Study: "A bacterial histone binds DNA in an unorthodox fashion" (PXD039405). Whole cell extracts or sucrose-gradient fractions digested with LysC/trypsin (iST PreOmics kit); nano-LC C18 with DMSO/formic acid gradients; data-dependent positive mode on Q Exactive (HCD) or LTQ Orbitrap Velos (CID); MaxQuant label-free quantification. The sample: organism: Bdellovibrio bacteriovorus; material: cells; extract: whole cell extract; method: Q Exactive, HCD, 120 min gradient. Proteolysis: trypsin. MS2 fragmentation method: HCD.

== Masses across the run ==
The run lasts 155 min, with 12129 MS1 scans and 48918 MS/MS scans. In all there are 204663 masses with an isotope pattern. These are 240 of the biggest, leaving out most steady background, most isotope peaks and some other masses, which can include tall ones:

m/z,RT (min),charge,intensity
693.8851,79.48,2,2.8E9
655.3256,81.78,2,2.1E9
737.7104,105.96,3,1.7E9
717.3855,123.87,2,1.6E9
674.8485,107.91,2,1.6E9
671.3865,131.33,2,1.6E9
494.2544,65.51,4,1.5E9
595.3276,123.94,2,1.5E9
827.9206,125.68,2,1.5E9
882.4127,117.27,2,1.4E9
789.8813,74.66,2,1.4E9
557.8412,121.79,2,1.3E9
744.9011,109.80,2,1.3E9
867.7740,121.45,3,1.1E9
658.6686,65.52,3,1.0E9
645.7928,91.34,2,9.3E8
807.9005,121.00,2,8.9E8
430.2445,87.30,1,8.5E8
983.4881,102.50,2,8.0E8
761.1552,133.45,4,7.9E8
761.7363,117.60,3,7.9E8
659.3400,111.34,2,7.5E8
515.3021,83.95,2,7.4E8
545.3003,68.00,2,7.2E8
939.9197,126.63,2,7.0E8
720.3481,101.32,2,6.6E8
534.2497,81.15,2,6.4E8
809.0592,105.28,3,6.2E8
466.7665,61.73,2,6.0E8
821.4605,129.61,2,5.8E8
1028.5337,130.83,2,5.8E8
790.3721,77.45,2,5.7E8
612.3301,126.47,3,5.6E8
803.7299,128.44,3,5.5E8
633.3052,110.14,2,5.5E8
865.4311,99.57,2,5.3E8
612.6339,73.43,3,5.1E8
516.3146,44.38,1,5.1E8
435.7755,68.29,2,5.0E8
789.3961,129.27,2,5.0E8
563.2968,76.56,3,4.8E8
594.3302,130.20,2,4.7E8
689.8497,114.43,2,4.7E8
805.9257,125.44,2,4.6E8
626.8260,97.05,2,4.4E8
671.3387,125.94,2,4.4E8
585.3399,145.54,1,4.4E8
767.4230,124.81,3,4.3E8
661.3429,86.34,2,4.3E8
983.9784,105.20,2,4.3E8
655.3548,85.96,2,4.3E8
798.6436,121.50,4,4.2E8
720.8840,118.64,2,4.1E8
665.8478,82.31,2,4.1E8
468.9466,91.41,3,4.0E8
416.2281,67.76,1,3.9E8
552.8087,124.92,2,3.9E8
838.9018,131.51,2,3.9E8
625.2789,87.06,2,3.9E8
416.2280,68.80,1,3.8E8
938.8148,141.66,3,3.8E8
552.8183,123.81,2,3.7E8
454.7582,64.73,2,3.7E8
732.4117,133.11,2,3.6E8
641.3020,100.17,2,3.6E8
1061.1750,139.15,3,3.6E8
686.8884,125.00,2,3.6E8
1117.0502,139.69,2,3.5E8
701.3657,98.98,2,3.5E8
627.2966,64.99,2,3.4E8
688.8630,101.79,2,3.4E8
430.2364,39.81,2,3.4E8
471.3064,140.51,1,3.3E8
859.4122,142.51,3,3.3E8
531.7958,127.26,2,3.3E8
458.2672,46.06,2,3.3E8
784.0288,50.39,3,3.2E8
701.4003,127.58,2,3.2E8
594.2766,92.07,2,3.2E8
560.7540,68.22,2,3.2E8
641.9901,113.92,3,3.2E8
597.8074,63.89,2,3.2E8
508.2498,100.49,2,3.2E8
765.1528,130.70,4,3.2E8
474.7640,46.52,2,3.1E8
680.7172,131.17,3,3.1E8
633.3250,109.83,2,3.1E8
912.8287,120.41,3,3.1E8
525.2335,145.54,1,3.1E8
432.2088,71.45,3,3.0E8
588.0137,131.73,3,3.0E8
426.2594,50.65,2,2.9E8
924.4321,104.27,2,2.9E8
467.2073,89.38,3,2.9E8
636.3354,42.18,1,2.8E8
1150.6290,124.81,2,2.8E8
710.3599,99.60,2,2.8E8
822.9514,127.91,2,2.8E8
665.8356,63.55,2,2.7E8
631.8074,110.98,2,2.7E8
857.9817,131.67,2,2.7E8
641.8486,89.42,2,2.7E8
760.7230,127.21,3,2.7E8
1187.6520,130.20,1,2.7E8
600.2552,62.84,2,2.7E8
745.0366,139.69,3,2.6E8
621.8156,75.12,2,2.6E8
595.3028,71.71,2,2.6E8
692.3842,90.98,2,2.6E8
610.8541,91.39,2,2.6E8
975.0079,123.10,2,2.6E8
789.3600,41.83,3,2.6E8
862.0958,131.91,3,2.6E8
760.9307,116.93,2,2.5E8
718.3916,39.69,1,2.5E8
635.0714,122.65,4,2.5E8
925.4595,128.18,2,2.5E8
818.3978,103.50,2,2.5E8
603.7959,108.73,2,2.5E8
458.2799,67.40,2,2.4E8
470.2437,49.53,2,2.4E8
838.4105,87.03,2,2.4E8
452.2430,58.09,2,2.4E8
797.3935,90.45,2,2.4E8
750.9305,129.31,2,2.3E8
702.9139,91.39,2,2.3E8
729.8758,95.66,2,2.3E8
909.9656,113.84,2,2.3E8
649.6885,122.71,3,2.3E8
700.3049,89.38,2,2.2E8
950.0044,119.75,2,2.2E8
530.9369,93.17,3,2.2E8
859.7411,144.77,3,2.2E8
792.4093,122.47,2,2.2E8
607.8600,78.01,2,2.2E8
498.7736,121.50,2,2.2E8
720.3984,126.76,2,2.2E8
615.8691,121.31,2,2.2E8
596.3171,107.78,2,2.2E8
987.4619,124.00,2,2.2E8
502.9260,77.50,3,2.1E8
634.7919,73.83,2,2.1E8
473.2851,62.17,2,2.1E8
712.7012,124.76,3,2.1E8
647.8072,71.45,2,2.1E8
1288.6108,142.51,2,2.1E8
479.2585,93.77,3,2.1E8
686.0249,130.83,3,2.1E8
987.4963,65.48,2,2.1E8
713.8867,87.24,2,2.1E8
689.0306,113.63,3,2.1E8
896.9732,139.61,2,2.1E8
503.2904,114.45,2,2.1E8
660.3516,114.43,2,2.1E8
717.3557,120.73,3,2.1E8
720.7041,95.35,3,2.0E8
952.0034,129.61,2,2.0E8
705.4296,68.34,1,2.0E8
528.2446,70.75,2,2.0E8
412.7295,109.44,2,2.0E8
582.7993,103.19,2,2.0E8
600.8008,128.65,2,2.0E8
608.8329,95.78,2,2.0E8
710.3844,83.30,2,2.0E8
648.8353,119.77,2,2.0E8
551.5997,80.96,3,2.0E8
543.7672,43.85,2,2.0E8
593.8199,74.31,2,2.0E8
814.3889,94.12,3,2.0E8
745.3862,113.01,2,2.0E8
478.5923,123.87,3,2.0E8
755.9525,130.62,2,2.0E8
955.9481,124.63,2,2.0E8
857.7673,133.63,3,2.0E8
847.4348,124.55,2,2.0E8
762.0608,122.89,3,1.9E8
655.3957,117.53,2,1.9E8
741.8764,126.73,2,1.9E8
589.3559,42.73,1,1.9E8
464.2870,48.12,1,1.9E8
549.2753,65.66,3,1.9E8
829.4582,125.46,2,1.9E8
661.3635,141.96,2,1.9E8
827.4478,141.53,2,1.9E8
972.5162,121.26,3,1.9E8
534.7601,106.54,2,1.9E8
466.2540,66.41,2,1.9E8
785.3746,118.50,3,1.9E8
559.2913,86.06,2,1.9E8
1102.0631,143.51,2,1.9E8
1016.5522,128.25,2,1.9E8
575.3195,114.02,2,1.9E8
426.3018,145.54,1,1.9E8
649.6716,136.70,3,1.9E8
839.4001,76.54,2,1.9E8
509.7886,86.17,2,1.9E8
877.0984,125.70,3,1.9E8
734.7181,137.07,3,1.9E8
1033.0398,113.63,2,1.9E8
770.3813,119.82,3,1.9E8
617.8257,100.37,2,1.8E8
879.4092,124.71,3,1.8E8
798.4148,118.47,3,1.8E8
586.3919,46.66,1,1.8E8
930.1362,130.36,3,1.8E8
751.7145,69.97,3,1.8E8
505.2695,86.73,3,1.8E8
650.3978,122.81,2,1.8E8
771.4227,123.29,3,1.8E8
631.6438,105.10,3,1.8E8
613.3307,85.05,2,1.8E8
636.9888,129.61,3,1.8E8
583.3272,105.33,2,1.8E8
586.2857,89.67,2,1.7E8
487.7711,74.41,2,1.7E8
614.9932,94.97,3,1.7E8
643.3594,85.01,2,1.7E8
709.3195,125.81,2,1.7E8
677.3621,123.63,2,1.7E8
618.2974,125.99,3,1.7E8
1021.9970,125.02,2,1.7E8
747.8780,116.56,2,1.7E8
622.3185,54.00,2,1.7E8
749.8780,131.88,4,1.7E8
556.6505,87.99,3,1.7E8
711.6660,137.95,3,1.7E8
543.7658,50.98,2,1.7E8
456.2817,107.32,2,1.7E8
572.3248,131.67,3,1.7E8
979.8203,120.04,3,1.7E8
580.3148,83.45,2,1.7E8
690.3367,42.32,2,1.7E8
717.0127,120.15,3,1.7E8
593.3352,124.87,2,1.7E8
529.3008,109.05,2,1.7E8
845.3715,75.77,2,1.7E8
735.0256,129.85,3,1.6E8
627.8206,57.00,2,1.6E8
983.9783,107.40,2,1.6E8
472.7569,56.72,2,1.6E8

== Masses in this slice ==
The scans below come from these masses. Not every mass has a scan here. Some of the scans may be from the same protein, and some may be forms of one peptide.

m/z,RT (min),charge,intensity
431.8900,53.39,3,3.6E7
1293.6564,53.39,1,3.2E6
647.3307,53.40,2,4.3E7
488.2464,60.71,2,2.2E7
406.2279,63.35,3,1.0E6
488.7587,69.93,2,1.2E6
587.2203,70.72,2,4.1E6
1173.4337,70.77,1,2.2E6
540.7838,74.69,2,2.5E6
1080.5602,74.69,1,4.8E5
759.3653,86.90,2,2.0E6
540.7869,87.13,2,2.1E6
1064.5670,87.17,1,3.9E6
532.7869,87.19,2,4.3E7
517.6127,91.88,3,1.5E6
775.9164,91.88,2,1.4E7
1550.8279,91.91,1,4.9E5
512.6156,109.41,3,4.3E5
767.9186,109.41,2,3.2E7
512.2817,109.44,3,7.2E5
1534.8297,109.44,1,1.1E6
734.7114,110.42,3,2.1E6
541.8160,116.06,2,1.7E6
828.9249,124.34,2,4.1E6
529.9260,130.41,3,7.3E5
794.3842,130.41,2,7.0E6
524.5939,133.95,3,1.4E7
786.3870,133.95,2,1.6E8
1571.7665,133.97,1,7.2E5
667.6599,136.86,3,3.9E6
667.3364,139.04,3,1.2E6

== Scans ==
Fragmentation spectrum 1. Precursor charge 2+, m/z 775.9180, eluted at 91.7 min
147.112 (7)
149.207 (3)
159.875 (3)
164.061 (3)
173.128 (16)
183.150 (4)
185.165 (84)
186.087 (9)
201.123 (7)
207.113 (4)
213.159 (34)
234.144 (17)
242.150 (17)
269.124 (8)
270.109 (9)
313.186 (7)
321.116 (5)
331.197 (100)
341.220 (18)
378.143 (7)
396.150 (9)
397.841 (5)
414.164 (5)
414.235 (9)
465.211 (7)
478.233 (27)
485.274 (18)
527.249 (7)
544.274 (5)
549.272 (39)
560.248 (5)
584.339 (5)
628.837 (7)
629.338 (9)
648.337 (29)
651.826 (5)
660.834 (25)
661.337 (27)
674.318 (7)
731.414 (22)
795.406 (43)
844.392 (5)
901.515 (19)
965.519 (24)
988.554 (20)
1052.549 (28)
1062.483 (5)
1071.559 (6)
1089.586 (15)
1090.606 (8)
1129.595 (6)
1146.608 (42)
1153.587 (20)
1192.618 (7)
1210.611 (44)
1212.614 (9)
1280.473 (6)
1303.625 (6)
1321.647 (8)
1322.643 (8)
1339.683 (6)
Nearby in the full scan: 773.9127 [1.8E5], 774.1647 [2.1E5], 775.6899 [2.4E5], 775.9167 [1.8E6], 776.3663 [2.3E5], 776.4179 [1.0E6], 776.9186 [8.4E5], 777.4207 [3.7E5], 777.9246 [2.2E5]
Likeliest peptide: VIQGTSGLFVAM(+15.99)PSK
Reliability: very high, 99%
Competing matches: -
Protein: Putative septation protein SpoVG (spoVG, Q6MJH6)
Explained peaks:
ion	m/z
y3	331.197
a2	185.165
y12	1210.611
y7	795.406
y12-CH4SO	1146.608
y5	549.272
b2	213.159
y6	648.337
y10	1052.549
y13-H2O++ isotope	661.337
y4	478.233
y13-H2O++	660.834
y9	965.519
y11	1153.587
y9-CH4SO	901.515
b3	341.220
y5-CH4SO	485.274
y2	234.144
int. IQ	242.150
y11-CH4SO	1089.586
int. QG	186.087
y4-CH4SO	414.235
y13-NH3 isotope	1322.643
y13-NH3	1321.647
y1	147.112
y3-H2O	313.186
y6-CH4SO	584.339

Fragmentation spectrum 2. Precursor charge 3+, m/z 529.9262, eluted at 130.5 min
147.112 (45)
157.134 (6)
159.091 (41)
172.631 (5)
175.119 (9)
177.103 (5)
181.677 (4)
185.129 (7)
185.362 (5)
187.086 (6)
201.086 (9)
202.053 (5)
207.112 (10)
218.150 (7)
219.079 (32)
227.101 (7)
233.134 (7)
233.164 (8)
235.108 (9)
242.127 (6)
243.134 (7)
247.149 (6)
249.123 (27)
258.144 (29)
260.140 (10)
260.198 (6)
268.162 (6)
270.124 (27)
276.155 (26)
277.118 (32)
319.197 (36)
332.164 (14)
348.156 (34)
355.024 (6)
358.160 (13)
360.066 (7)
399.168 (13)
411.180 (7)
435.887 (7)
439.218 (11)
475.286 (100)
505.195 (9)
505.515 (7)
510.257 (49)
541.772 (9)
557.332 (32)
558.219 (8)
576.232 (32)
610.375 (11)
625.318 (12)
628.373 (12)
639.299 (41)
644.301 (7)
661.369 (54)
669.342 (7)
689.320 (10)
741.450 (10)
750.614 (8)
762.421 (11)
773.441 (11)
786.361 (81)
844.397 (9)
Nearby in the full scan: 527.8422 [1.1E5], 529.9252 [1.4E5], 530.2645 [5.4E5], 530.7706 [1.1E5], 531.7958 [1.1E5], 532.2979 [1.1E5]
Likeliest peptide: AM(+15.99)IEDLIFEAYEK
Reliability: very high, 99%
Competing matches: -
Protein: Putative septation protein SpoVG (spoVG, Q6MJH6)
Explained peaks:
ion	m/z
y6	786.361
y4	510.257
y1	147.112
y5	639.299
int. FEA	348.156
b5	576.232
b2	219.079
y2-H2O	258.144
y2	276.155
b3	332.164
int. IED	358.160
b6-CH4SO	625.318
y3	439.218
b6	689.320
int. M(+15.99)IED	505.195
b5-H2O	558.219

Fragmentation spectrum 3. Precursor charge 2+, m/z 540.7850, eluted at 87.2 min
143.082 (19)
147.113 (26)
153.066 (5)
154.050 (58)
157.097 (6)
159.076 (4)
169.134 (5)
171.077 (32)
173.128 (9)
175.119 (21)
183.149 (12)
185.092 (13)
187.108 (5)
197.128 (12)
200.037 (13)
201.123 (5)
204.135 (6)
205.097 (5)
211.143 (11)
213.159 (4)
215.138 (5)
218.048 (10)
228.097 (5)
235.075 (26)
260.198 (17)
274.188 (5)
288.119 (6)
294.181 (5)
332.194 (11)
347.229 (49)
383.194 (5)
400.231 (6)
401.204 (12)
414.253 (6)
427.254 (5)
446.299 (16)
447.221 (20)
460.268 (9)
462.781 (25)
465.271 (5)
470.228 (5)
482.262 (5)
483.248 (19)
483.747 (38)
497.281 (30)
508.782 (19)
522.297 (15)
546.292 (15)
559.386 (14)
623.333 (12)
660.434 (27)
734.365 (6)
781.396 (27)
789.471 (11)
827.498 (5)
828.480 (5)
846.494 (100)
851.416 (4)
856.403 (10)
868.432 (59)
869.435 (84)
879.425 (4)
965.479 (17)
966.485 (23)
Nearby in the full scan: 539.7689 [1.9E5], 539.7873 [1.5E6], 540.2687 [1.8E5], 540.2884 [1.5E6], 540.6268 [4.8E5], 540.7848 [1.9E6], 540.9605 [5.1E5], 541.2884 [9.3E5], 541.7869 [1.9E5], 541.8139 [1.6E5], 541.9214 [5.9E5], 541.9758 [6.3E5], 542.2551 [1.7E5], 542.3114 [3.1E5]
Likeliest peptide: SM(+15.99)GETLVSLK
Reliability: very high, 99%
Competing matches: -
Protein: Putative septation protein SpoVG (spoVG, Q6MJH6)
Explained peaks:
ion	m/z
y8	846.494
y3	347.229
b2-CH4SO	171.077
y6	660.434
b2	235.075
y1	147.113
parent-CH4SO++	508.782
y2	260.198
y4	446.299
y5	559.386
int. GETL	401.204
y7	789.471
int. GET	288.119
y8-H2O	828.480
b3-CH4SO	228.097

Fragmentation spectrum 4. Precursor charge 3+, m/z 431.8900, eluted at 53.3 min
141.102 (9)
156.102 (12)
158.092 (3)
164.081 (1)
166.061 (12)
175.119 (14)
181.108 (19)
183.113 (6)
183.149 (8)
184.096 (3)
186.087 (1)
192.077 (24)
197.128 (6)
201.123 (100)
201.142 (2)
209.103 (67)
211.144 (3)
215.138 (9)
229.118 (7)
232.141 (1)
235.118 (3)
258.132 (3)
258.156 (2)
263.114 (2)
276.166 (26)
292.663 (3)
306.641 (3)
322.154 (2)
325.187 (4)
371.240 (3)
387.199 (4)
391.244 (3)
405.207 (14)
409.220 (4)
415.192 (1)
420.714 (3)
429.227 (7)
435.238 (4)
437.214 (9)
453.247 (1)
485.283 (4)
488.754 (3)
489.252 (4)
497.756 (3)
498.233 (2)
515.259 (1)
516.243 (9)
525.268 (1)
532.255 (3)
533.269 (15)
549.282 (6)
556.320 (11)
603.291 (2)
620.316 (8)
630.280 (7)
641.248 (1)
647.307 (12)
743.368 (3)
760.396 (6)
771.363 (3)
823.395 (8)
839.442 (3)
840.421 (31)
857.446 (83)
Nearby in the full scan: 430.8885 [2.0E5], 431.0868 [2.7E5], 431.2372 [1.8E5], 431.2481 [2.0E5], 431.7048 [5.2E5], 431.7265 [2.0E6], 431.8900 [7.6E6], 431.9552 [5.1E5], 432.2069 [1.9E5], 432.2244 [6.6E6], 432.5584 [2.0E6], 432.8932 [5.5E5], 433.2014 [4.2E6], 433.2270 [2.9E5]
Likeliest peptide: DIAHPLNQETR
Reliability: very high, 99%
Competing matches: -
Protein: Putative septation protein SpoVG (spoVG, Q6MJH6)
Explained peaks:
ion	m/z
a2	201.123
y7	857.446
int. AH	209.103
y7-NH3	840.421
y2	276.166
int. AH-CO	181.108
y4	533.269
y1	175.119
y3	405.207
y5	647.307
y4-NH3	516.243
b4	437.214
int. PL-CO	183.149
b2	229.118
y7++	429.227
y5-NH3	630.280
y6	760.396
int. PLN	325.187
a4	409.220
y3-H2O	387.199
y8-H2O++ isotope	489.252
y1-NH3	158.092
y7-NH3++	420.714
y8++	497.756
y8-H2O++	488.754
y7-H2O	839.442
int. HP	235.118
int. PL	211.144
y6-NH3	743.368
y4-H2O++	258.132
y2-H2O	258.156
int. PLNQ	453.247
y4-H2O	515.259

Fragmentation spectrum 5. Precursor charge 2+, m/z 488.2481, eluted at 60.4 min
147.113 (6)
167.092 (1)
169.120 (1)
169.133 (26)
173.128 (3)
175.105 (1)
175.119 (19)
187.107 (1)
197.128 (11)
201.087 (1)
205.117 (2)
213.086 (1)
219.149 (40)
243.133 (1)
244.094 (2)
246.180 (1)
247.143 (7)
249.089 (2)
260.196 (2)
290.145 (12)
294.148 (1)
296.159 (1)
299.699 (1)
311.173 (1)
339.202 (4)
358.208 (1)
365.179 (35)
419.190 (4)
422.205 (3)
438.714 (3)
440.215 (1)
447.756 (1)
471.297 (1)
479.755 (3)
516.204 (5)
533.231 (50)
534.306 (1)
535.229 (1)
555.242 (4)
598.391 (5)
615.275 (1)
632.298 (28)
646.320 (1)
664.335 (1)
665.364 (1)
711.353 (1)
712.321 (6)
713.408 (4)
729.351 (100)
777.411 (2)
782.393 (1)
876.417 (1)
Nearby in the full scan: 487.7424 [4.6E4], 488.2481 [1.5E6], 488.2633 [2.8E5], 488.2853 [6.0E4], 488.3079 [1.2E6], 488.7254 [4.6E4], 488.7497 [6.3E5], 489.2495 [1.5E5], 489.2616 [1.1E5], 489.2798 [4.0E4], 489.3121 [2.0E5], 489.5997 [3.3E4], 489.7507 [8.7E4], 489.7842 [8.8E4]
Likeliest peptide: VFPVNEDR
Reliability: very high, 99%
Competing matches: -
Protein: Putative septation protein SpoVG (spoVG, Q6MJH6)
Explained peaks:
ion	m/z
y6	729.351
y4	533.231
a2	219.149
y6++	365.179
y5	632.298
int. PV-CO	169.133
y1	175.119
y2	290.145
int. PV	197.128
b2	247.143
y6-NH3	712.321
y4-NH3	516.204
y3	419.190
int. PVNED	555.242
y7++	438.714
int. NE	244.094
int. PVNE	440.215
y7	876.417
int. PVN	311.173
y5-NH3	615.275

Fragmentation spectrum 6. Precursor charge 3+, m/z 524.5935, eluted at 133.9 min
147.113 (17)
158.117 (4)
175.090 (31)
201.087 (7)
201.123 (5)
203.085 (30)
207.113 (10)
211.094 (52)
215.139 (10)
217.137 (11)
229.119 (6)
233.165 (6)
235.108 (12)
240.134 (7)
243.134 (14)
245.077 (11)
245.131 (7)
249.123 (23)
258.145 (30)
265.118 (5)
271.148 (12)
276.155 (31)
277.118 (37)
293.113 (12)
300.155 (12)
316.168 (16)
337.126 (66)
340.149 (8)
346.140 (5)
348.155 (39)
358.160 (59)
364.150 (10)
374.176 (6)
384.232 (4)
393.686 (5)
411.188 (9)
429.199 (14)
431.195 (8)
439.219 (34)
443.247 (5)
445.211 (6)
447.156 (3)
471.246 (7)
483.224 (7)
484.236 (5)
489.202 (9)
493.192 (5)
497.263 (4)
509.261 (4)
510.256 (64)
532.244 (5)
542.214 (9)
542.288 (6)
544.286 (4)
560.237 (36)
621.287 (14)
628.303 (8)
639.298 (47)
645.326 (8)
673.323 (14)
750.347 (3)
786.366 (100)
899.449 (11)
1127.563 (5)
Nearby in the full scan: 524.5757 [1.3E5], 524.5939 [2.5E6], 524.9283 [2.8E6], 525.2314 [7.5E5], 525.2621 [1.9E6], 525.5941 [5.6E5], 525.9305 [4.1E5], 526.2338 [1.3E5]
Compared with scan 2, this peptide measures about 16.00 Da lighter. Recurring here: that scan's y1, y2, y3, y4, y5 and y6. Shifted by that mass: scan 2's b2 to 203.085, b3 to 316.168, b5 to 560.237, b6 to 673.323.
Likeliest peptide: AMIEDLIFEAYEK
Reliability: very high, 99%
Competing matches: -
Protein: Putative septation protein SpoVG (spoVG, Q6MJH6)
Explained peaks:
ion	m/z
y6	786.366
y4	510.256
int. IED	358.160
y5	639.298
int. FEA	348.155
int. FE	277.118
b5	560.237
y3	439.219
a2	175.090
y2	276.155
b2	203.085
y2-H2O	258.145
int. FE-CO	249.123
y1	147.113
b3	316.168
y5-H2O	621.287
int. IE	243.134
b6	673.323
int. YE	293.113
int. AY	235.108
int. MI-CO	217.137
int. ED	245.077
y7	899.449
int. AY-CO	207.113
int. IE-CO	215.139
int. EAY	364.150
int. MIED	489.202
a6	645.326
int. IED-H2O	340.149
int. IEDL	471.246
int. MI	245.131
int. EA	201.087
int. DL	229.119
b4	445.211
int. MIE	374.176
int. YE-CO	265.118
y9	1127.563
int. DL-CO	201.123
a5	532.244
int. EAY-H2O	346.140
y6++	393.686
int. EAYE	493.192

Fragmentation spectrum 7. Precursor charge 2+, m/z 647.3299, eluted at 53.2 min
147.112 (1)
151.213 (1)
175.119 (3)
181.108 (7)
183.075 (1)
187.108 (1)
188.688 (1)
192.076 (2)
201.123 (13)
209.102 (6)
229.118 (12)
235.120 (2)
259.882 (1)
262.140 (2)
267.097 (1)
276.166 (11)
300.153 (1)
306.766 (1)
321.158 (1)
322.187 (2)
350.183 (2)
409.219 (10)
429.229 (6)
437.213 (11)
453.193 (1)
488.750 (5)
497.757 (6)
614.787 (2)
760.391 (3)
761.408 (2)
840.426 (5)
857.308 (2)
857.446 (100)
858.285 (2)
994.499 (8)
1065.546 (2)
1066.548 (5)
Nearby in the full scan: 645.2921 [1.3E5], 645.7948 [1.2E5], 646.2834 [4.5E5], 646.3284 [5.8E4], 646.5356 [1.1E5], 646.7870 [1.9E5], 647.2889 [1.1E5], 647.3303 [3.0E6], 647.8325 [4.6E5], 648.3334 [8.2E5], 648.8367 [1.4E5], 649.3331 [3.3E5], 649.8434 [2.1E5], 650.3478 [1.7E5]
Same neutral mass as scan 4, in a different charge state and at about the same time. Recurring here: scan 4's b2, b4, y1, y2, y6, y7, y7++ and y8++.
Likeliest peptide: DIAHPLNQETR
Reliability: very high, 99%
Competing matches: -
Protein: Putative septation protein SpoVG (spoVG, Q6MJH6)
Explained peaks:
ion	m/z
y7	857.446
a2	201.123
b2	229.118
b4	437.213
y2	276.166
a4	409.219
y8	994.499
int. AH-CO	181.108
y8++	497.757
int. AH	209.102
y7++	429.229
y7-NH3	840.426
y8-H2O++	488.750
y6	760.391
y1	175.119
y9	1065.546
int. HP	235.120
int. IAH	322.187
b3	300.153

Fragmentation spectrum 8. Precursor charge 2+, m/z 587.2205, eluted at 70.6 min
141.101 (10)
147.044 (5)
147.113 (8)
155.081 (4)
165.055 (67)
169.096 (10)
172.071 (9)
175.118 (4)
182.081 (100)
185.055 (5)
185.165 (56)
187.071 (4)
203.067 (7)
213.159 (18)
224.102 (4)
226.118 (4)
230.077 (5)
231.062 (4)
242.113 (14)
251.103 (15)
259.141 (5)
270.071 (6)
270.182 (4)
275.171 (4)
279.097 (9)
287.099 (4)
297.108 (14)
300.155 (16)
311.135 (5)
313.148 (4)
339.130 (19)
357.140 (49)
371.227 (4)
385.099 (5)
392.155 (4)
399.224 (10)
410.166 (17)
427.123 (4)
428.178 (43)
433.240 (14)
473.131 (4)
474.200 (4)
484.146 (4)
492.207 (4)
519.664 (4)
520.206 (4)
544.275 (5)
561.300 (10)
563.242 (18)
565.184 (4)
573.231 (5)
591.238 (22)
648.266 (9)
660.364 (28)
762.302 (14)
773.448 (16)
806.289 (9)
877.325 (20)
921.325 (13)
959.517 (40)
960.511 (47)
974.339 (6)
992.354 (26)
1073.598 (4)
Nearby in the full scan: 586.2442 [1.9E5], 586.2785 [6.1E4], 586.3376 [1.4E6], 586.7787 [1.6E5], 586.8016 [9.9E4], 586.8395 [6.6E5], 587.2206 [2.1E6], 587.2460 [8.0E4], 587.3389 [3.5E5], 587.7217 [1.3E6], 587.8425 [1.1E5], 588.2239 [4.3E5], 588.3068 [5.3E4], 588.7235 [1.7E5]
Likeliest peptide: APGSDYGNDDY
Reliability: very high, 98%
Competing matches: -
Protein: Putative septation protein SpoVG (spoVG, Q6MJH6)
Explained peaks:
ion	m/z
y1	182.081
int. PGSD	357.140
b5	428.178
b10	992.354
b6	591.238
b9	877.325
a6	563.242
b5-H2O	410.166
b8	762.302
y2	297.108
int. PGS	242.113
a2	141.101
b2	169.096
b7	648.266
y2-H2O	279.097
b10-H2O	974.339
b6-H2O	573.231
int. GND	287.099
y5-H2O	565.184
b4	313.148
b3	226.118
int. PGS-H2O	224.102
Probably co-isolated: VLGEIVQSAQK, 2+, precursor 586.34. Ions: y1 147.113, b2 213.159, b3 270.182, y2 275.171, b4 399.224, y4 433.240, y5 561.300, y6 660.364, y7 773.448, y9 959.517

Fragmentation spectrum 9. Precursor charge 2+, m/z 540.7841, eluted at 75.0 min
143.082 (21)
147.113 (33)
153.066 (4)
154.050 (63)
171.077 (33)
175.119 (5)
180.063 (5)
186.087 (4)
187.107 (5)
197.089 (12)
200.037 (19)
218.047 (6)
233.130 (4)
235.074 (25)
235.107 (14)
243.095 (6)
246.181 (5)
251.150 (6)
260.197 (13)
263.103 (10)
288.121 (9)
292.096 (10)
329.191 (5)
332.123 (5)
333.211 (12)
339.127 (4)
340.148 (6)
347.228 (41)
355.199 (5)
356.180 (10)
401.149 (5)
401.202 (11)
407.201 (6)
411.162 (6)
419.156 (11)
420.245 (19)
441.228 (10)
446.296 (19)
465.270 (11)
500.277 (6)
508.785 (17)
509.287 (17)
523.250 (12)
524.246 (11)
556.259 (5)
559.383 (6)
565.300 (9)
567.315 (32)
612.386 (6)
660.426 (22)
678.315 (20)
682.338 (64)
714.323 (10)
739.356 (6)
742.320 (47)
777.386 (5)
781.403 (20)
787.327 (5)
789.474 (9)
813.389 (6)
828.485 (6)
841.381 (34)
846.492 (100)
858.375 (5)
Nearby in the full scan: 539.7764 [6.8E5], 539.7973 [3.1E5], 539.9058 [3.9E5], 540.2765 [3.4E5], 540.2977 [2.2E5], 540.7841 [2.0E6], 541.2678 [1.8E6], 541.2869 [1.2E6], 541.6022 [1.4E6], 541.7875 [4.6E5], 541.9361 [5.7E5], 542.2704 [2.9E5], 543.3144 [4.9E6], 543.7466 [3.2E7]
Same precursor as scan 3, but 12 min earlier. Recurring here: that scan's y1, y2, y3, y4, y5, y6, y7 and y8.
Likeliest peptide: SM(+15.99)GETLVSLK
Reliability: very high, 99%
Competing matches: -
Protein: Putative septation protein SpoVG (spoVG, Q6MJH6)
Explained peaks:
ion	m/z
y8	846.492
y3	347.228
b2-CH4SO	171.077
y1	147.113
b2	235.074
y6	660.426
y4	446.296
parent-CH4SO++ isotope	509.287
parent-CH4SO++	508.785
y2	260.197
int. GETL	401.202
b3	292.096
y7	789.474
int. GET	288.121
y5	559.383
y8-H2O	828.485

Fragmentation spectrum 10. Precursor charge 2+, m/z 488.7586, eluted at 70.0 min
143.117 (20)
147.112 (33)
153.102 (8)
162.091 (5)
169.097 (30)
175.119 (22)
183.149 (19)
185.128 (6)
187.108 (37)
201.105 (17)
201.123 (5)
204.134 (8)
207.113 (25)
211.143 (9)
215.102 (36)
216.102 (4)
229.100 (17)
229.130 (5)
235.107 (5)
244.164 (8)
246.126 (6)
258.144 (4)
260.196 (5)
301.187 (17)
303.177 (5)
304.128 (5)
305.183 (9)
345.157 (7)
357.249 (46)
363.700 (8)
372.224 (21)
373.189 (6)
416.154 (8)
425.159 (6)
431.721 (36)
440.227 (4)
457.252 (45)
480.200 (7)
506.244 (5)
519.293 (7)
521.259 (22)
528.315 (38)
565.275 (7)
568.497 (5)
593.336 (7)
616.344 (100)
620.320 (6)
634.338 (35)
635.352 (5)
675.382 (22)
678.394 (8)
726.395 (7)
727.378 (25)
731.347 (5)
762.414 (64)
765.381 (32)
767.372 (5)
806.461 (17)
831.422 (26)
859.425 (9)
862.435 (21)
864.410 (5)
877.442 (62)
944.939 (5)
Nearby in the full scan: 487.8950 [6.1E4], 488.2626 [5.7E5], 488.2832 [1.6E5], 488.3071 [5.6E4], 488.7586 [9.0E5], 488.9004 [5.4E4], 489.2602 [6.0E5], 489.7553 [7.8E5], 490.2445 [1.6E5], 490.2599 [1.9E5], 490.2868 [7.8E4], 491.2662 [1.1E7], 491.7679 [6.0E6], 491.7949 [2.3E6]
Likeliest peptide: VDSFGNPIK
Reliability: very high, 99%
Competing matches: -
Protein: Uncharacterized protein (Bd3879, Q6MGP5)
Explained peaks:
ion	m/z
y7	762.414
y8	877.442
y3	357.249
y5	528.315
a2	187.108
b2	215.102
y1	147.112
y6	675.382
y8-H2O	859.425
y2	260.196
Probably co-isolated: FSQPFAGPK, 2+, precursor 489.76. Ions: b2 235.107, y2 244.164, y3 301.187, y4 372.224, y5 519.293, y6 616.344

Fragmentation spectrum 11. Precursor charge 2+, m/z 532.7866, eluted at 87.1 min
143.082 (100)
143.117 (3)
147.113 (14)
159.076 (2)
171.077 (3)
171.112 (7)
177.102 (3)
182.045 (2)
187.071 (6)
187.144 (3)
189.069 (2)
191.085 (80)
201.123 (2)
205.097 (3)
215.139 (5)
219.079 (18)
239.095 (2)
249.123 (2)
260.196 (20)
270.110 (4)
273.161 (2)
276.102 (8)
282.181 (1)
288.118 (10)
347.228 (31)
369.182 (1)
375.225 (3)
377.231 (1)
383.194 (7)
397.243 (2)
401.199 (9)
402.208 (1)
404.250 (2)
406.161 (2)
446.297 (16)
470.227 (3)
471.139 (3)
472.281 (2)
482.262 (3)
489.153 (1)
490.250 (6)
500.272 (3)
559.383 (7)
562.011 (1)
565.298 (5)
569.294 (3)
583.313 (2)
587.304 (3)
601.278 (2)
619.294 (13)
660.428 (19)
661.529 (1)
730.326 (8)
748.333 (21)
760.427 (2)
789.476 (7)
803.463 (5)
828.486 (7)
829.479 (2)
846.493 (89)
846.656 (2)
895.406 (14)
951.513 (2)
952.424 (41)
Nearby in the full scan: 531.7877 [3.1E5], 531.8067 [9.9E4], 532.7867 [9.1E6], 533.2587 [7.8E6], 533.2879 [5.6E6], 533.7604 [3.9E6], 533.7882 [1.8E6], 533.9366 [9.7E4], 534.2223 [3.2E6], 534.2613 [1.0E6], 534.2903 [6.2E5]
Relative to scan 9, the neutral mass is about 15.99 Da lighter. Recurring here: that scan's y1, y2, y3, y4, y5, y6, y7 and y8. Shifted by that mass: that scan's b2 to 219.079, b3 to 276.102.
Likeliest peptide: SMGETLVSLK
Reliability: very high, 99%
Competing matches: -
Protein: Putative septation protein SpoVG (spoVG, Q6MJH6)
Explained peaks:
ion	m/z
y8	846.493
a2	191.085
y3	347.228
y2	260.196
y6	660.428
b2	219.079
y4	446.297
y1	147.113
int. GET	288.118
b3	276.102
y8-H2O	828.486
y5	559.383
y7	789.476
int. GE	187.071
int. TL	215.139
int. GET-H2O	270.110
int. TL-CO	187.144
int. GE-CO	159.076
int. SL	201.123
int. MG	189.069
Probably co-isolated: LGFEEDDLK, 2+, precursor 533.26. Ions: b2 171.112, y3 375.225, y4 490.250, y5 619.294, y6 748.333, y7 895.406, y8 952.424

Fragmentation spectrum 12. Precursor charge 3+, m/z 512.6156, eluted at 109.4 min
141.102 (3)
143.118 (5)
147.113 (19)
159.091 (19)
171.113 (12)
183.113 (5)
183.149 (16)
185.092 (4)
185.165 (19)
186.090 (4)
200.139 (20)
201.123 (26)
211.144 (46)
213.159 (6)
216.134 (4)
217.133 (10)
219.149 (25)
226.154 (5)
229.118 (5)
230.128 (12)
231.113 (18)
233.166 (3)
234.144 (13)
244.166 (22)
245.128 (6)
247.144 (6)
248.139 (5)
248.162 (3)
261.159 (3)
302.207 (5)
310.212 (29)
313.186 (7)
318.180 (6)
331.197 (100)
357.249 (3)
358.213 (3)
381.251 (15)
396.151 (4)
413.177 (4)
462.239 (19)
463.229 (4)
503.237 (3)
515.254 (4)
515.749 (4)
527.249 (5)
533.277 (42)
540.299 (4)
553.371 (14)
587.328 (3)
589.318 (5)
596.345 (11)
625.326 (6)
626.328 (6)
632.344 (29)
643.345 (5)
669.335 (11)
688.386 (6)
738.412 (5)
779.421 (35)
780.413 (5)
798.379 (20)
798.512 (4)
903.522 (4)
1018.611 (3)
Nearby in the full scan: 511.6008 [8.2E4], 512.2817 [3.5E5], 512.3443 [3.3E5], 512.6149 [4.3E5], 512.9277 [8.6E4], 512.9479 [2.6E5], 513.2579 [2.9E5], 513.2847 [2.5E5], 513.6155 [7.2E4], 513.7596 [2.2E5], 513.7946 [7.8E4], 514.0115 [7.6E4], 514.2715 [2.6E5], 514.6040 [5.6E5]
Likeliest peptide: VIQGTSGLFVAMPSK selected as M+1
Reliability: very high, 99%
Competing matches: -
Protein: Putative septation protein SpoVG (spoVG, Q6MJH6)
Explained peaks:
ion	m/z
y3	331.197
y5	533.277
y7	779.421
y6	632.344
int. FV-CO	219.149
a2	185.165
y4	462.239
y1	147.113
y2	234.144
int. GL	171.113
y3-H2O	313.186
int. FV	247.144
b7-H2O isotope	626.328
int. GLF	318.180
b2	213.159
b7-H2O	625.326
b8-H2O	738.412
int. GL-CO	143.118
b7	643.345
int. PS	185.092
int. QG	186.090
y2-H2O	216.134
int. LF-CO	233.166
int. LF	261.159

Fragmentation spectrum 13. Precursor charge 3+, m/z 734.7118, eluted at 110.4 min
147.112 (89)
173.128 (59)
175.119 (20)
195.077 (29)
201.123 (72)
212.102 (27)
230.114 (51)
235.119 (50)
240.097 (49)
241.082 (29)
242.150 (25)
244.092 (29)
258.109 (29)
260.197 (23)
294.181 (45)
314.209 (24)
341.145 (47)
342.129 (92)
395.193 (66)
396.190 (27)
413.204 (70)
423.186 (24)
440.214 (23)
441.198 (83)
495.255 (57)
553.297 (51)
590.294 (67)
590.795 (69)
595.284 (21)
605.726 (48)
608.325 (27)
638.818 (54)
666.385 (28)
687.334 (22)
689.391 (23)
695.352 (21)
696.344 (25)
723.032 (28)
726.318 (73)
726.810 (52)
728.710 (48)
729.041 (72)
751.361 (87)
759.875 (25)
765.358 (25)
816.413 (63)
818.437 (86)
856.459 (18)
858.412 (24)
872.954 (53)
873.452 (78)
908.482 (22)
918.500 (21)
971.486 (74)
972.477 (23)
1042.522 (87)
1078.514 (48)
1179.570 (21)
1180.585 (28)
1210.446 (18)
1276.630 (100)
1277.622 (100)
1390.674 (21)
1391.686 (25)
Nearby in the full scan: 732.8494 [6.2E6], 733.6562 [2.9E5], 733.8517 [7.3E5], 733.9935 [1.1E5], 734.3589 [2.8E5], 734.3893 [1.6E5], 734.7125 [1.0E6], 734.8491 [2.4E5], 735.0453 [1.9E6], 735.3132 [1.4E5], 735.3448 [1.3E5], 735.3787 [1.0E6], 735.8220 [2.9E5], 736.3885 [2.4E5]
Likeliest peptide: QETVLLQNPHADFTINSFK
Reliability: very high, 99%
Competing matches: -
Protein: Uncharacterized protein (Bd3879, Q6MGP5)
Explained peaks:
ion	m/z
y11 isotope	1277.622
y11	1276.630
b3-NH3	342.129
y1	147.112
y13-NH3++	751.361
y9	1042.522
b4-NH3	441.198
y15++ isotope	873.452
y8	971.486
int. TV	201.123
parent-NH3+++	729.041
y10++ isotope	590.795
y10++	590.294
y14++	816.413
int. TV-CO	173.128
y4	495.255
y11++	638.818
y15++	872.954
a2	230.114
b5-H2O	553.297
int. PH	235.119
b2-H2O	240.097
parent-H2O+++	728.710
b3-H2O	341.145
y2	294.181
b2-NH3	241.082
b2	258.109
b6-H2O	666.385
int. NP	212.102
y13++	759.875
y12 isotope	1391.686
int. LQ	242.150
int. TVL	314.209
b4-H2O	440.214
b8-H2O	908.482
y12-NH3++	687.334
y12	1390.674
y10	1179.570
y7	856.459

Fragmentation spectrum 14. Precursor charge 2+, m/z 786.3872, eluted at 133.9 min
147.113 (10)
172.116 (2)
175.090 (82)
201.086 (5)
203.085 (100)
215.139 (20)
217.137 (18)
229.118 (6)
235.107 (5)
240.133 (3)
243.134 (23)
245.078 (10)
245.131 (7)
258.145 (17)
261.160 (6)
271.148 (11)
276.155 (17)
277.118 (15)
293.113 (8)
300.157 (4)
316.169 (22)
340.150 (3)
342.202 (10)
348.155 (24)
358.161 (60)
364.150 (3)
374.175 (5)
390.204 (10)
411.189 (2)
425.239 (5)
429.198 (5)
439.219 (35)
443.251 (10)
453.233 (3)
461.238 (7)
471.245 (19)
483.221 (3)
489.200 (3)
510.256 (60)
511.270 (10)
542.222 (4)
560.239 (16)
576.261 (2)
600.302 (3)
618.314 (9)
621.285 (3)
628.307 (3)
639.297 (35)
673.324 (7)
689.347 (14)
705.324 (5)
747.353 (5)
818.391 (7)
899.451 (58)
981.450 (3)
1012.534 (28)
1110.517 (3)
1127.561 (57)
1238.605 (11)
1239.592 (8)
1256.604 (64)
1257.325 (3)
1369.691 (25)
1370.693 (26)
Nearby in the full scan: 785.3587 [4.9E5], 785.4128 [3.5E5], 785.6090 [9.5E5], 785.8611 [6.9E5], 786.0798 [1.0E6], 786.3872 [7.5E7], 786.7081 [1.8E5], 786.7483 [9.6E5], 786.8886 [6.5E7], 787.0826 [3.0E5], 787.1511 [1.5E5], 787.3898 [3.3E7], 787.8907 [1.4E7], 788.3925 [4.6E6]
Same neutral mass as scan 6, in a different charge state and at about the same time. Recurring here: scan 6's b6, y1, y2, y3, y4, y5, y7 and y9.
Likeliest peptide: AMIEDLIFEAYEK
Reliability: very high, 99%
Competing matches: -
Protein: Putative septation protein SpoVG (spoVG, Q6MJH6)
Explained peaks:
ion	m/z
b2	203.085
a2	175.090
y10	1256.604
int. IED	358.161
y4	510.256
y7	899.451
y9	1127.561
y5	639.297
y3	439.219
y8	1012.534
y11 isotope	1370.693
y11	1369.691
int. FEA	348.155
int. IE	243.134
b3	316.169
int. IE-CO	215.139
int. IEDL	471.245
int. MI-CO	217.137
y2	276.155
y2-H2O	258.145
b5	560.239
int. FE	277.118
y10-H2O	1238.605
int. IFE	390.204
int. DLI	342.202
y1	147.113
int. ED	245.078
int. YE	293.113
b6	673.324
int. IFEA	461.238
int. MI	245.131
int. DL	229.118
int. IF	261.160
int. AY	235.107
int. EA	201.086
int. MIE	374.175
int. EAY	364.150
y5-H2O	621.285
int. IED-H2O	340.150
int. MIED	489.200

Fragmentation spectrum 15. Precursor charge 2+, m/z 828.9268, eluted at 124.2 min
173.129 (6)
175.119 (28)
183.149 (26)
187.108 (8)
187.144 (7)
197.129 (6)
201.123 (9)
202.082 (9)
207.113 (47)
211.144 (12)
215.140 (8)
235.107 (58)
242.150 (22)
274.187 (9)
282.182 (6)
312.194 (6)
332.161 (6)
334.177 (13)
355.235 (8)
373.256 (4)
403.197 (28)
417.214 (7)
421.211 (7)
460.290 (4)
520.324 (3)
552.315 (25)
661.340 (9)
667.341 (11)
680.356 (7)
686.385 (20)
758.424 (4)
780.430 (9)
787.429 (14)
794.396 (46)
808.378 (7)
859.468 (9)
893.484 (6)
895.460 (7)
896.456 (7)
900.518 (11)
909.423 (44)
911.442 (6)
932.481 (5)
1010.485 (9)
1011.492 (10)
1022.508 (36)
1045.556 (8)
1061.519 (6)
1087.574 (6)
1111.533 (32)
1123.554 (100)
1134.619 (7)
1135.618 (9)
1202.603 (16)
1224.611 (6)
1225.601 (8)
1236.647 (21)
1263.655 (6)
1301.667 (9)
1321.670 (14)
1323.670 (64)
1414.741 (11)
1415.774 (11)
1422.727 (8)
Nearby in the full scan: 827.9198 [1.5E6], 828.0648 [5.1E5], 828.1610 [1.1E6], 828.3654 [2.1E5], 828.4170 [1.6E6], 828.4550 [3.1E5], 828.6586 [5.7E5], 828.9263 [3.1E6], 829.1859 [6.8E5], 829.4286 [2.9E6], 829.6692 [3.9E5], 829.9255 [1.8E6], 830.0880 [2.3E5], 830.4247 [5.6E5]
Likeliest peptide: AYVSITLDNC(+57.02)FVVR
Reliability: very high, 99%
Competing matches: -
Protein: Putative septation protein SpoVG (spoVG, Q6MJH6)
Explained peaks:
ion	m/z
y9	1123.554
y11	1323.670
b2	235.107
a2	207.113
y6	794.396
y7	909.423
y8	1022.508
b4-H2O	403.197
y1	175.119
y10	1236.647
b3	334.177
int. SI	201.123
y2	274.187
int. VS	187.108
y12	1422.727
int. IT	215.140
b4	421.211
int. IT-CO	187.144
y5	680.356
int. SI-CO	173.129
int. IT-H2O	197.129
y3	373.256
y4	520.324
Probably co-isolated: IQLVDEVNTVIQER, 2+, precursor 828.45. Ions: b2 242.150, b3 355.235, y7 859.468, y9 1087.574, y10 1202.603, y11 1301.667

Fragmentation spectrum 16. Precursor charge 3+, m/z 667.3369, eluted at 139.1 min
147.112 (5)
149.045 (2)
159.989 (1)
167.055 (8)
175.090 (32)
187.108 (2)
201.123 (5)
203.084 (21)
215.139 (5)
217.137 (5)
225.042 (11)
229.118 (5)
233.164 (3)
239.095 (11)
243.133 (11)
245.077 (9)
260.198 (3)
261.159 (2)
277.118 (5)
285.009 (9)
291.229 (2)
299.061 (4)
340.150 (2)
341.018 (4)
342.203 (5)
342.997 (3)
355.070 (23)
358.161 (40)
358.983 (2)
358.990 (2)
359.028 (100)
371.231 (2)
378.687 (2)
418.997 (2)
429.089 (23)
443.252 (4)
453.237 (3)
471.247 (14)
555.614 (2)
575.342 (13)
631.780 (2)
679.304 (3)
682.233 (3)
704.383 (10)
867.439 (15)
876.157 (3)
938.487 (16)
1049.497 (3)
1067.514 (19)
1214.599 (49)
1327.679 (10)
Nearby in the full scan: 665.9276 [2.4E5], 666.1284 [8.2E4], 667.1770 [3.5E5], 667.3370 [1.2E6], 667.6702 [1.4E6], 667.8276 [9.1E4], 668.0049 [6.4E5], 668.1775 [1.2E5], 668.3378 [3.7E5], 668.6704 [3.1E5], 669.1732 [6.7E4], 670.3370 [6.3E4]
Relative to scan 14, this peptide measures about 428.23 Da heavier. Recurring here: that scan's b2 and y1. Moved by the same mass: that scan's y2 to 704.383 (y5 here), y3 to 867.439 (y6 here), y4 to 938.487 (y7 here), y5 to 1067.514 (y8 here), y7 to 1327.679 (y10 here).
Likeliest peptide: AMIEDLIFEAYEK(+58.01)ELK
Reliability: moderate, 75%
Competing matches: -
Protein: Putative septation protein SpoVG (spoVG, Q6MJH6), if the peptide is right
Explained peaks:
ion	m/z
y9	1214.599
int. IED	358.161
a2	175.090
b2	203.084
y8	1067.514
y7	938.487
y6	867.439
int. IEDL	471.247
y4	575.342
y10	1327.679
y5	704.383
y1	147.112
int. DLI	342.203
y2	260.198
y8-H2O	1049.497
y3-H2O	371.231
int. IED-H2O	340.150

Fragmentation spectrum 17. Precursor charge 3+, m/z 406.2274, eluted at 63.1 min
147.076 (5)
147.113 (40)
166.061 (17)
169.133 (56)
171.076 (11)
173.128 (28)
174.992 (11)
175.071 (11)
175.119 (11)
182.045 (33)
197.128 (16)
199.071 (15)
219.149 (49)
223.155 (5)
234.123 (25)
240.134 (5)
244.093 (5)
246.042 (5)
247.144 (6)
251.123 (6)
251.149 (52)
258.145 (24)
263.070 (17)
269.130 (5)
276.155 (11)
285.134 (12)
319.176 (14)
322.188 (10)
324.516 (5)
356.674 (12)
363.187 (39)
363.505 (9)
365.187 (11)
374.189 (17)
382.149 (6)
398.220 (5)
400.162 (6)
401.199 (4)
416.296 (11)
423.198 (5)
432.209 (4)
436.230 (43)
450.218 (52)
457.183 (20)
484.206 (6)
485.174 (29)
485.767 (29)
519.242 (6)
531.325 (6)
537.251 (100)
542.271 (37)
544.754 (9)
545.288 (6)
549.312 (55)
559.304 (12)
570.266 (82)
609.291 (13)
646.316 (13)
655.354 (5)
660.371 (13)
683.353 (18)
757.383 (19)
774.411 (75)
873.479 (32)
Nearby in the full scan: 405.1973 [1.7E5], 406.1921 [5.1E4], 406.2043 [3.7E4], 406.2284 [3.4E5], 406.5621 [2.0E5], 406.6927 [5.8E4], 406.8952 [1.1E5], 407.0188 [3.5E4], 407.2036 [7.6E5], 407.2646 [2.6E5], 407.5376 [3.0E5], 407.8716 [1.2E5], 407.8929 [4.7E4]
Against scan 5, the neutral mass is about 241.18 Da heavier. The peaks in common include scan 5's b2. Moved by the same mass: scan 5's y1 to 416.296 (y3 here), y2 to 531.325 (y4 here), y3 to 660.371 (y5 here), y4 to 774.411 (y6 here), y5 to 873.479 (y7 here).
Likeliest peptide: VFPVNEDRLK
Reliability: very high, 99%
Competing matches: -
Protein: Putative septation protein SpoVG (spoVG, Q6MJH6)
Explained peaks:
ion	m/z
y6	774.411
a2	219.149
y1	147.113
y7	873.479
y8++	485.767
y6-NH3	757.383
y5	660.371
y9++	559.304
y3	416.296
b2	247.144
y4	531.325
Probably co-isolated: IHFDGLSSSEK, 3+, precursor 407.20. Ions: b2 251.149, y2 276.155, y3 363.187, b3 398.220, y4 450.218, y5 537.251, b5 570.266, b6 683.353

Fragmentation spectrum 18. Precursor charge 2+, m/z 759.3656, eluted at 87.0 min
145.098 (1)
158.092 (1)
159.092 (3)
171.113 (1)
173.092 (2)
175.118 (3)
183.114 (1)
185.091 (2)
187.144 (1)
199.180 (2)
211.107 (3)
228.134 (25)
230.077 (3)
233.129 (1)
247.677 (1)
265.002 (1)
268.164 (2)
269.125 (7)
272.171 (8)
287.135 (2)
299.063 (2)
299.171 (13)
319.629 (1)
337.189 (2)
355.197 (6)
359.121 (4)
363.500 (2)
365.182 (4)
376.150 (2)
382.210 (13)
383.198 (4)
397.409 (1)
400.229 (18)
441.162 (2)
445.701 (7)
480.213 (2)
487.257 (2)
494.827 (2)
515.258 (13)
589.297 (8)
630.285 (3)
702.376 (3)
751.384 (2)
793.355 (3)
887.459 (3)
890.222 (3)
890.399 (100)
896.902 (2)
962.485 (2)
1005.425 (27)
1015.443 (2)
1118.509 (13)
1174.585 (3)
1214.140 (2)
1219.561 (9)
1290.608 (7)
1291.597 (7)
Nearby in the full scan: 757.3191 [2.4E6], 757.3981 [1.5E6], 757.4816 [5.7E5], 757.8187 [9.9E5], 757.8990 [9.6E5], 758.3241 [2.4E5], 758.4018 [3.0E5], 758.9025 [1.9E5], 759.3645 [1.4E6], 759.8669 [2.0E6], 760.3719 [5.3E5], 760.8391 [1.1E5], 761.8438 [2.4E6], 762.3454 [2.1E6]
Likeliest peptide: LNATLDPYDDQPR
Reliability: very high, 99%
Competing matches: -
Protein: Uncharacterized protein (Bd3879, Q6MGP5)
Explained peaks:
ion	m/z
y7	890.399
y8	1005.425
b2	228.134
y3	400.229
b10	1118.509
b3	299.171
b4-H2O	382.210
y4	515.258
y10	1219.561
y2	272.171
y11	1290.608
int. NAT-H2O	269.125
y7++	445.701
b4-NH3	383.198
int. DDQ	359.121
y6	793.355
b2-NH3	211.107
y5	630.285
y1	175.118
int. AT	173.092
int. NAT	287.135
int. DPY	376.150
y1-NH3	158.092
int. AT-CO	145.098

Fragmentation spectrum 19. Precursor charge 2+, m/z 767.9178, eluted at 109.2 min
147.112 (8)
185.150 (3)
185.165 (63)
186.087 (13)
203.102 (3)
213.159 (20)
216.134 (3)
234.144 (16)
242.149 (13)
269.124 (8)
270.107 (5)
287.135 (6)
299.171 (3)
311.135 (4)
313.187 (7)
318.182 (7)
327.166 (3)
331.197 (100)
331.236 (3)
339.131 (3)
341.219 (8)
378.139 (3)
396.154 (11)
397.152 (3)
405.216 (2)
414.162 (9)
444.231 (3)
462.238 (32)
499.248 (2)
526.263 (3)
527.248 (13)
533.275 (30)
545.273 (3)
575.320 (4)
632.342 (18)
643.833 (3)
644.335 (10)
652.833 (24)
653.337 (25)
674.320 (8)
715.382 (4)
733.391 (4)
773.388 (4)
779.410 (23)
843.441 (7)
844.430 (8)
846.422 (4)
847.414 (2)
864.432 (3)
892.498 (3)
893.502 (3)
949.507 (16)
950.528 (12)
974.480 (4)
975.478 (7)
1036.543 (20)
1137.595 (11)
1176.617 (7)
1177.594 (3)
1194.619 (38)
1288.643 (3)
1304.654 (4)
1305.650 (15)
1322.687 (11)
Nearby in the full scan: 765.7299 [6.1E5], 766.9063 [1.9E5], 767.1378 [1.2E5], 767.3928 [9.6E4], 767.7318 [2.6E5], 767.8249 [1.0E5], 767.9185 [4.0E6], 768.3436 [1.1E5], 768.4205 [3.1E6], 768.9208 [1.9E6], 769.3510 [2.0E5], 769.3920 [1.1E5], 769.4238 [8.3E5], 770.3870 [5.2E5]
Relative to scan 1, this peptide measures about 16.00 Da lighter. The peaks in common include that scan's b2, b3, y1, y2 and y3. Shifted by that mass: scan 1's y4 to 462.238, y5 to 533.275, y6 to 632.342, y7 to 779.410, y9 to 949.507.
Likeliest peptide: VIQGTSGLFVAMPSK
Reliability: very high, 99%
Competing matches: -
Protein: Putative septation protein SpoVG (spoVG, Q6MJH6)
Explained peaks:
ion	m/z
y3	331.197
a2	185.165
y12	1194.619
y4	462.238
y5	533.275
y13-H2O++ isotope	653.337
y13-H2O++	652.833
y7	779.410
y10	1036.543
b2	213.159
y6	632.342
y9	949.507
y2	234.144
y13-NH3	1305.650
int. IQ	242.149
int. QG	186.087
y13	1322.687
y11	1137.595
int. QGT-H2O	269.124
y1	147.112
b3	341.219
y12-H2O	1176.617
y3-H2O	313.187
int. GLF	318.182
int. QGT	287.135
y13-H2O	1304.654
y12-NH3	1177.594
y4-H2O	444.231
int. IQG	299.171
y8	892.498
y2-H2O	216.134
int. SGLF	405.216

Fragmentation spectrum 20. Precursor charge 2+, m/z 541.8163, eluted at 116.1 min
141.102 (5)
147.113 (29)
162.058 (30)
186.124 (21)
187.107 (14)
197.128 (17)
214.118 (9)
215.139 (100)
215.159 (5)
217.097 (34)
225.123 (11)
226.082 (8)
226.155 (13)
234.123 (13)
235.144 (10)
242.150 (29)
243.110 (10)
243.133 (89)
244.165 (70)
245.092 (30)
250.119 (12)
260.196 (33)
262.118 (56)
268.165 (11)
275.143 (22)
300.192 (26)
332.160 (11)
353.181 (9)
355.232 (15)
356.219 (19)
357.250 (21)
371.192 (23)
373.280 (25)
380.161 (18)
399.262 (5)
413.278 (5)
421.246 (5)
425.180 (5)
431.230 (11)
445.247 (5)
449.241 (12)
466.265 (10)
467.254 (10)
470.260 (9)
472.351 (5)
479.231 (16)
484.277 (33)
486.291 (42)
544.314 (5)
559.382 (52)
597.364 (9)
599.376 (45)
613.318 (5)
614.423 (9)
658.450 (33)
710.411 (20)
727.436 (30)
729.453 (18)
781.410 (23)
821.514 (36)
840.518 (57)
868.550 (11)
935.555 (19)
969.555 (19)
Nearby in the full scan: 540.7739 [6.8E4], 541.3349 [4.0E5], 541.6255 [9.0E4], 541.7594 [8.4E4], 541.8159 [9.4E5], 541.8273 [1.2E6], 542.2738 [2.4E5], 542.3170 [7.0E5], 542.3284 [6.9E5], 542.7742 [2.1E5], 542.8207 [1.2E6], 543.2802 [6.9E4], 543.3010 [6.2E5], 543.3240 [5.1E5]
Likeliest peptide: FNYVSVILK
Reliability: very high, 99%
Competing matches: -
Protein: Uncharacterized protein (Bd3879, Q6MGP5)
Explained peaks:
ion	m/z
b2	262.118
y5	559.382
y7	821.514
y2	260.196
y6	658.450
b2-NH3	245.092
y1	147.113
int. SVI	300.192
y3	373.280
y8	935.555
a2	234.123
int. YVSV	449.241
y4	472.351
b3	425.180
int. VSVI	399.262
int. SVIL	413.278
Probably co-isolated: LELQIELPK, 2+, precursor 541.83. Ions: b2 243.133, y2 244.165, b3 356.219, y3 357.250, b4 484.277, y4 486.291, b5 597.364, y5 599.376, y6 727.436, y7 840.518, y8 969.555

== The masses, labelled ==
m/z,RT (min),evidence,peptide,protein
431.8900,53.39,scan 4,DIAHPLNQETR,spoVG
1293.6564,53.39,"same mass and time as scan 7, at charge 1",DIAHPLNQETR,spoVG
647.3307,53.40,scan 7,DIAHPLNQETR,spoVG
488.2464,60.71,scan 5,VFPVNEDR,spoVG
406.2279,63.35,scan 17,VFPVNEDRLK,spoVG
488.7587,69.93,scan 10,VDSFGNPIK,Uncharacterized protein (Q6MGP5)
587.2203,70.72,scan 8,APGSDYGNDDY,spoVG
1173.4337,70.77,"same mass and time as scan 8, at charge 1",APGSDYGNDDY,spoVG
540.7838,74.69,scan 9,SM(+15.99)GETLVSLK,spoVG
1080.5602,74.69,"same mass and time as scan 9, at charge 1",SM(+15.99)GETLVSLK,spoVG
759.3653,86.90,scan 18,LNATLDPYDDQPR,Uncharacterized protein (Q6MGP5)
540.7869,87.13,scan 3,SM(+15.99)GETLVSLK,spoVG
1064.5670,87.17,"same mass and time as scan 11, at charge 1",SMGETLVSLK,spoVG
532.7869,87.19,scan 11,SMGETLVSLK,spoVG
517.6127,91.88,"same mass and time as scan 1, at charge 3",VIQGTSGLFVAM(+15.99)PSK,spoVG
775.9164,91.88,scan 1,VIQGTSGLFVAM(+15.99)PSK,spoVG
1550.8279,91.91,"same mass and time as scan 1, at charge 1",VIQGTSGLFVAM(+15.99)PSK,spoVG
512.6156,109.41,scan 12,VIQGTSGLFVAMPSK selected as M+1,spoVG
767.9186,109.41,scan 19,VIQGTSGLFVAMPSK,spoVG
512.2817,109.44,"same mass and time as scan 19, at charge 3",VIQGTSGLFVAMPSK,spoVG
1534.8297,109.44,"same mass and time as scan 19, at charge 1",VIQGTSGLFVAMPSK,spoVG
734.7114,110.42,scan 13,QETVLLQNPHADFTINSFK,Uncharacterized protein (Q6MGP5)
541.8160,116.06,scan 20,FNYVSVILK,Uncharacterized protein (Q6MGP5)
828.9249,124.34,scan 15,AYVSITLDNC(+57.02)FVVR,spoVG
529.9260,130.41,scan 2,AM(+15.99)IEDLIFEAYEK,spoVG
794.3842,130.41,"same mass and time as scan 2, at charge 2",AM(+15.99)IEDLIFEAYEK,spoVG
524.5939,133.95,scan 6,AMIEDLIFEAYEK,spoVG
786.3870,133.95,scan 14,AMIEDLIFEAYEK,spoVG
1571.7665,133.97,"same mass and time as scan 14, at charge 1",AMIEDLIFEAYEK,spoVG
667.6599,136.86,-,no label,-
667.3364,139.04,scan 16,AMIEDLIFEAYEK(+58.01)ELK (uncertain),"spoVG, if the peptide is right"

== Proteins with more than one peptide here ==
- Scans 1, 2, 3, 4, 5, 6, 7, 8, 9, 11, 12, 14, 15, 17 and 19: 8 peptides of Putative septation protein SpoVG (spoVG, Q6MJH6). These scans cover residues 8-31, 35-49, 58-81, 85-94 and 98-108 of its 108 residues. Scan 16 may belong here too.
- Scans 10, 13, 18 and 20: 4 peptides of Uncharacterized protein (Bd3879, Q6MGP5). These scans cover residues 181-211 and 260-278 of its 359 residues.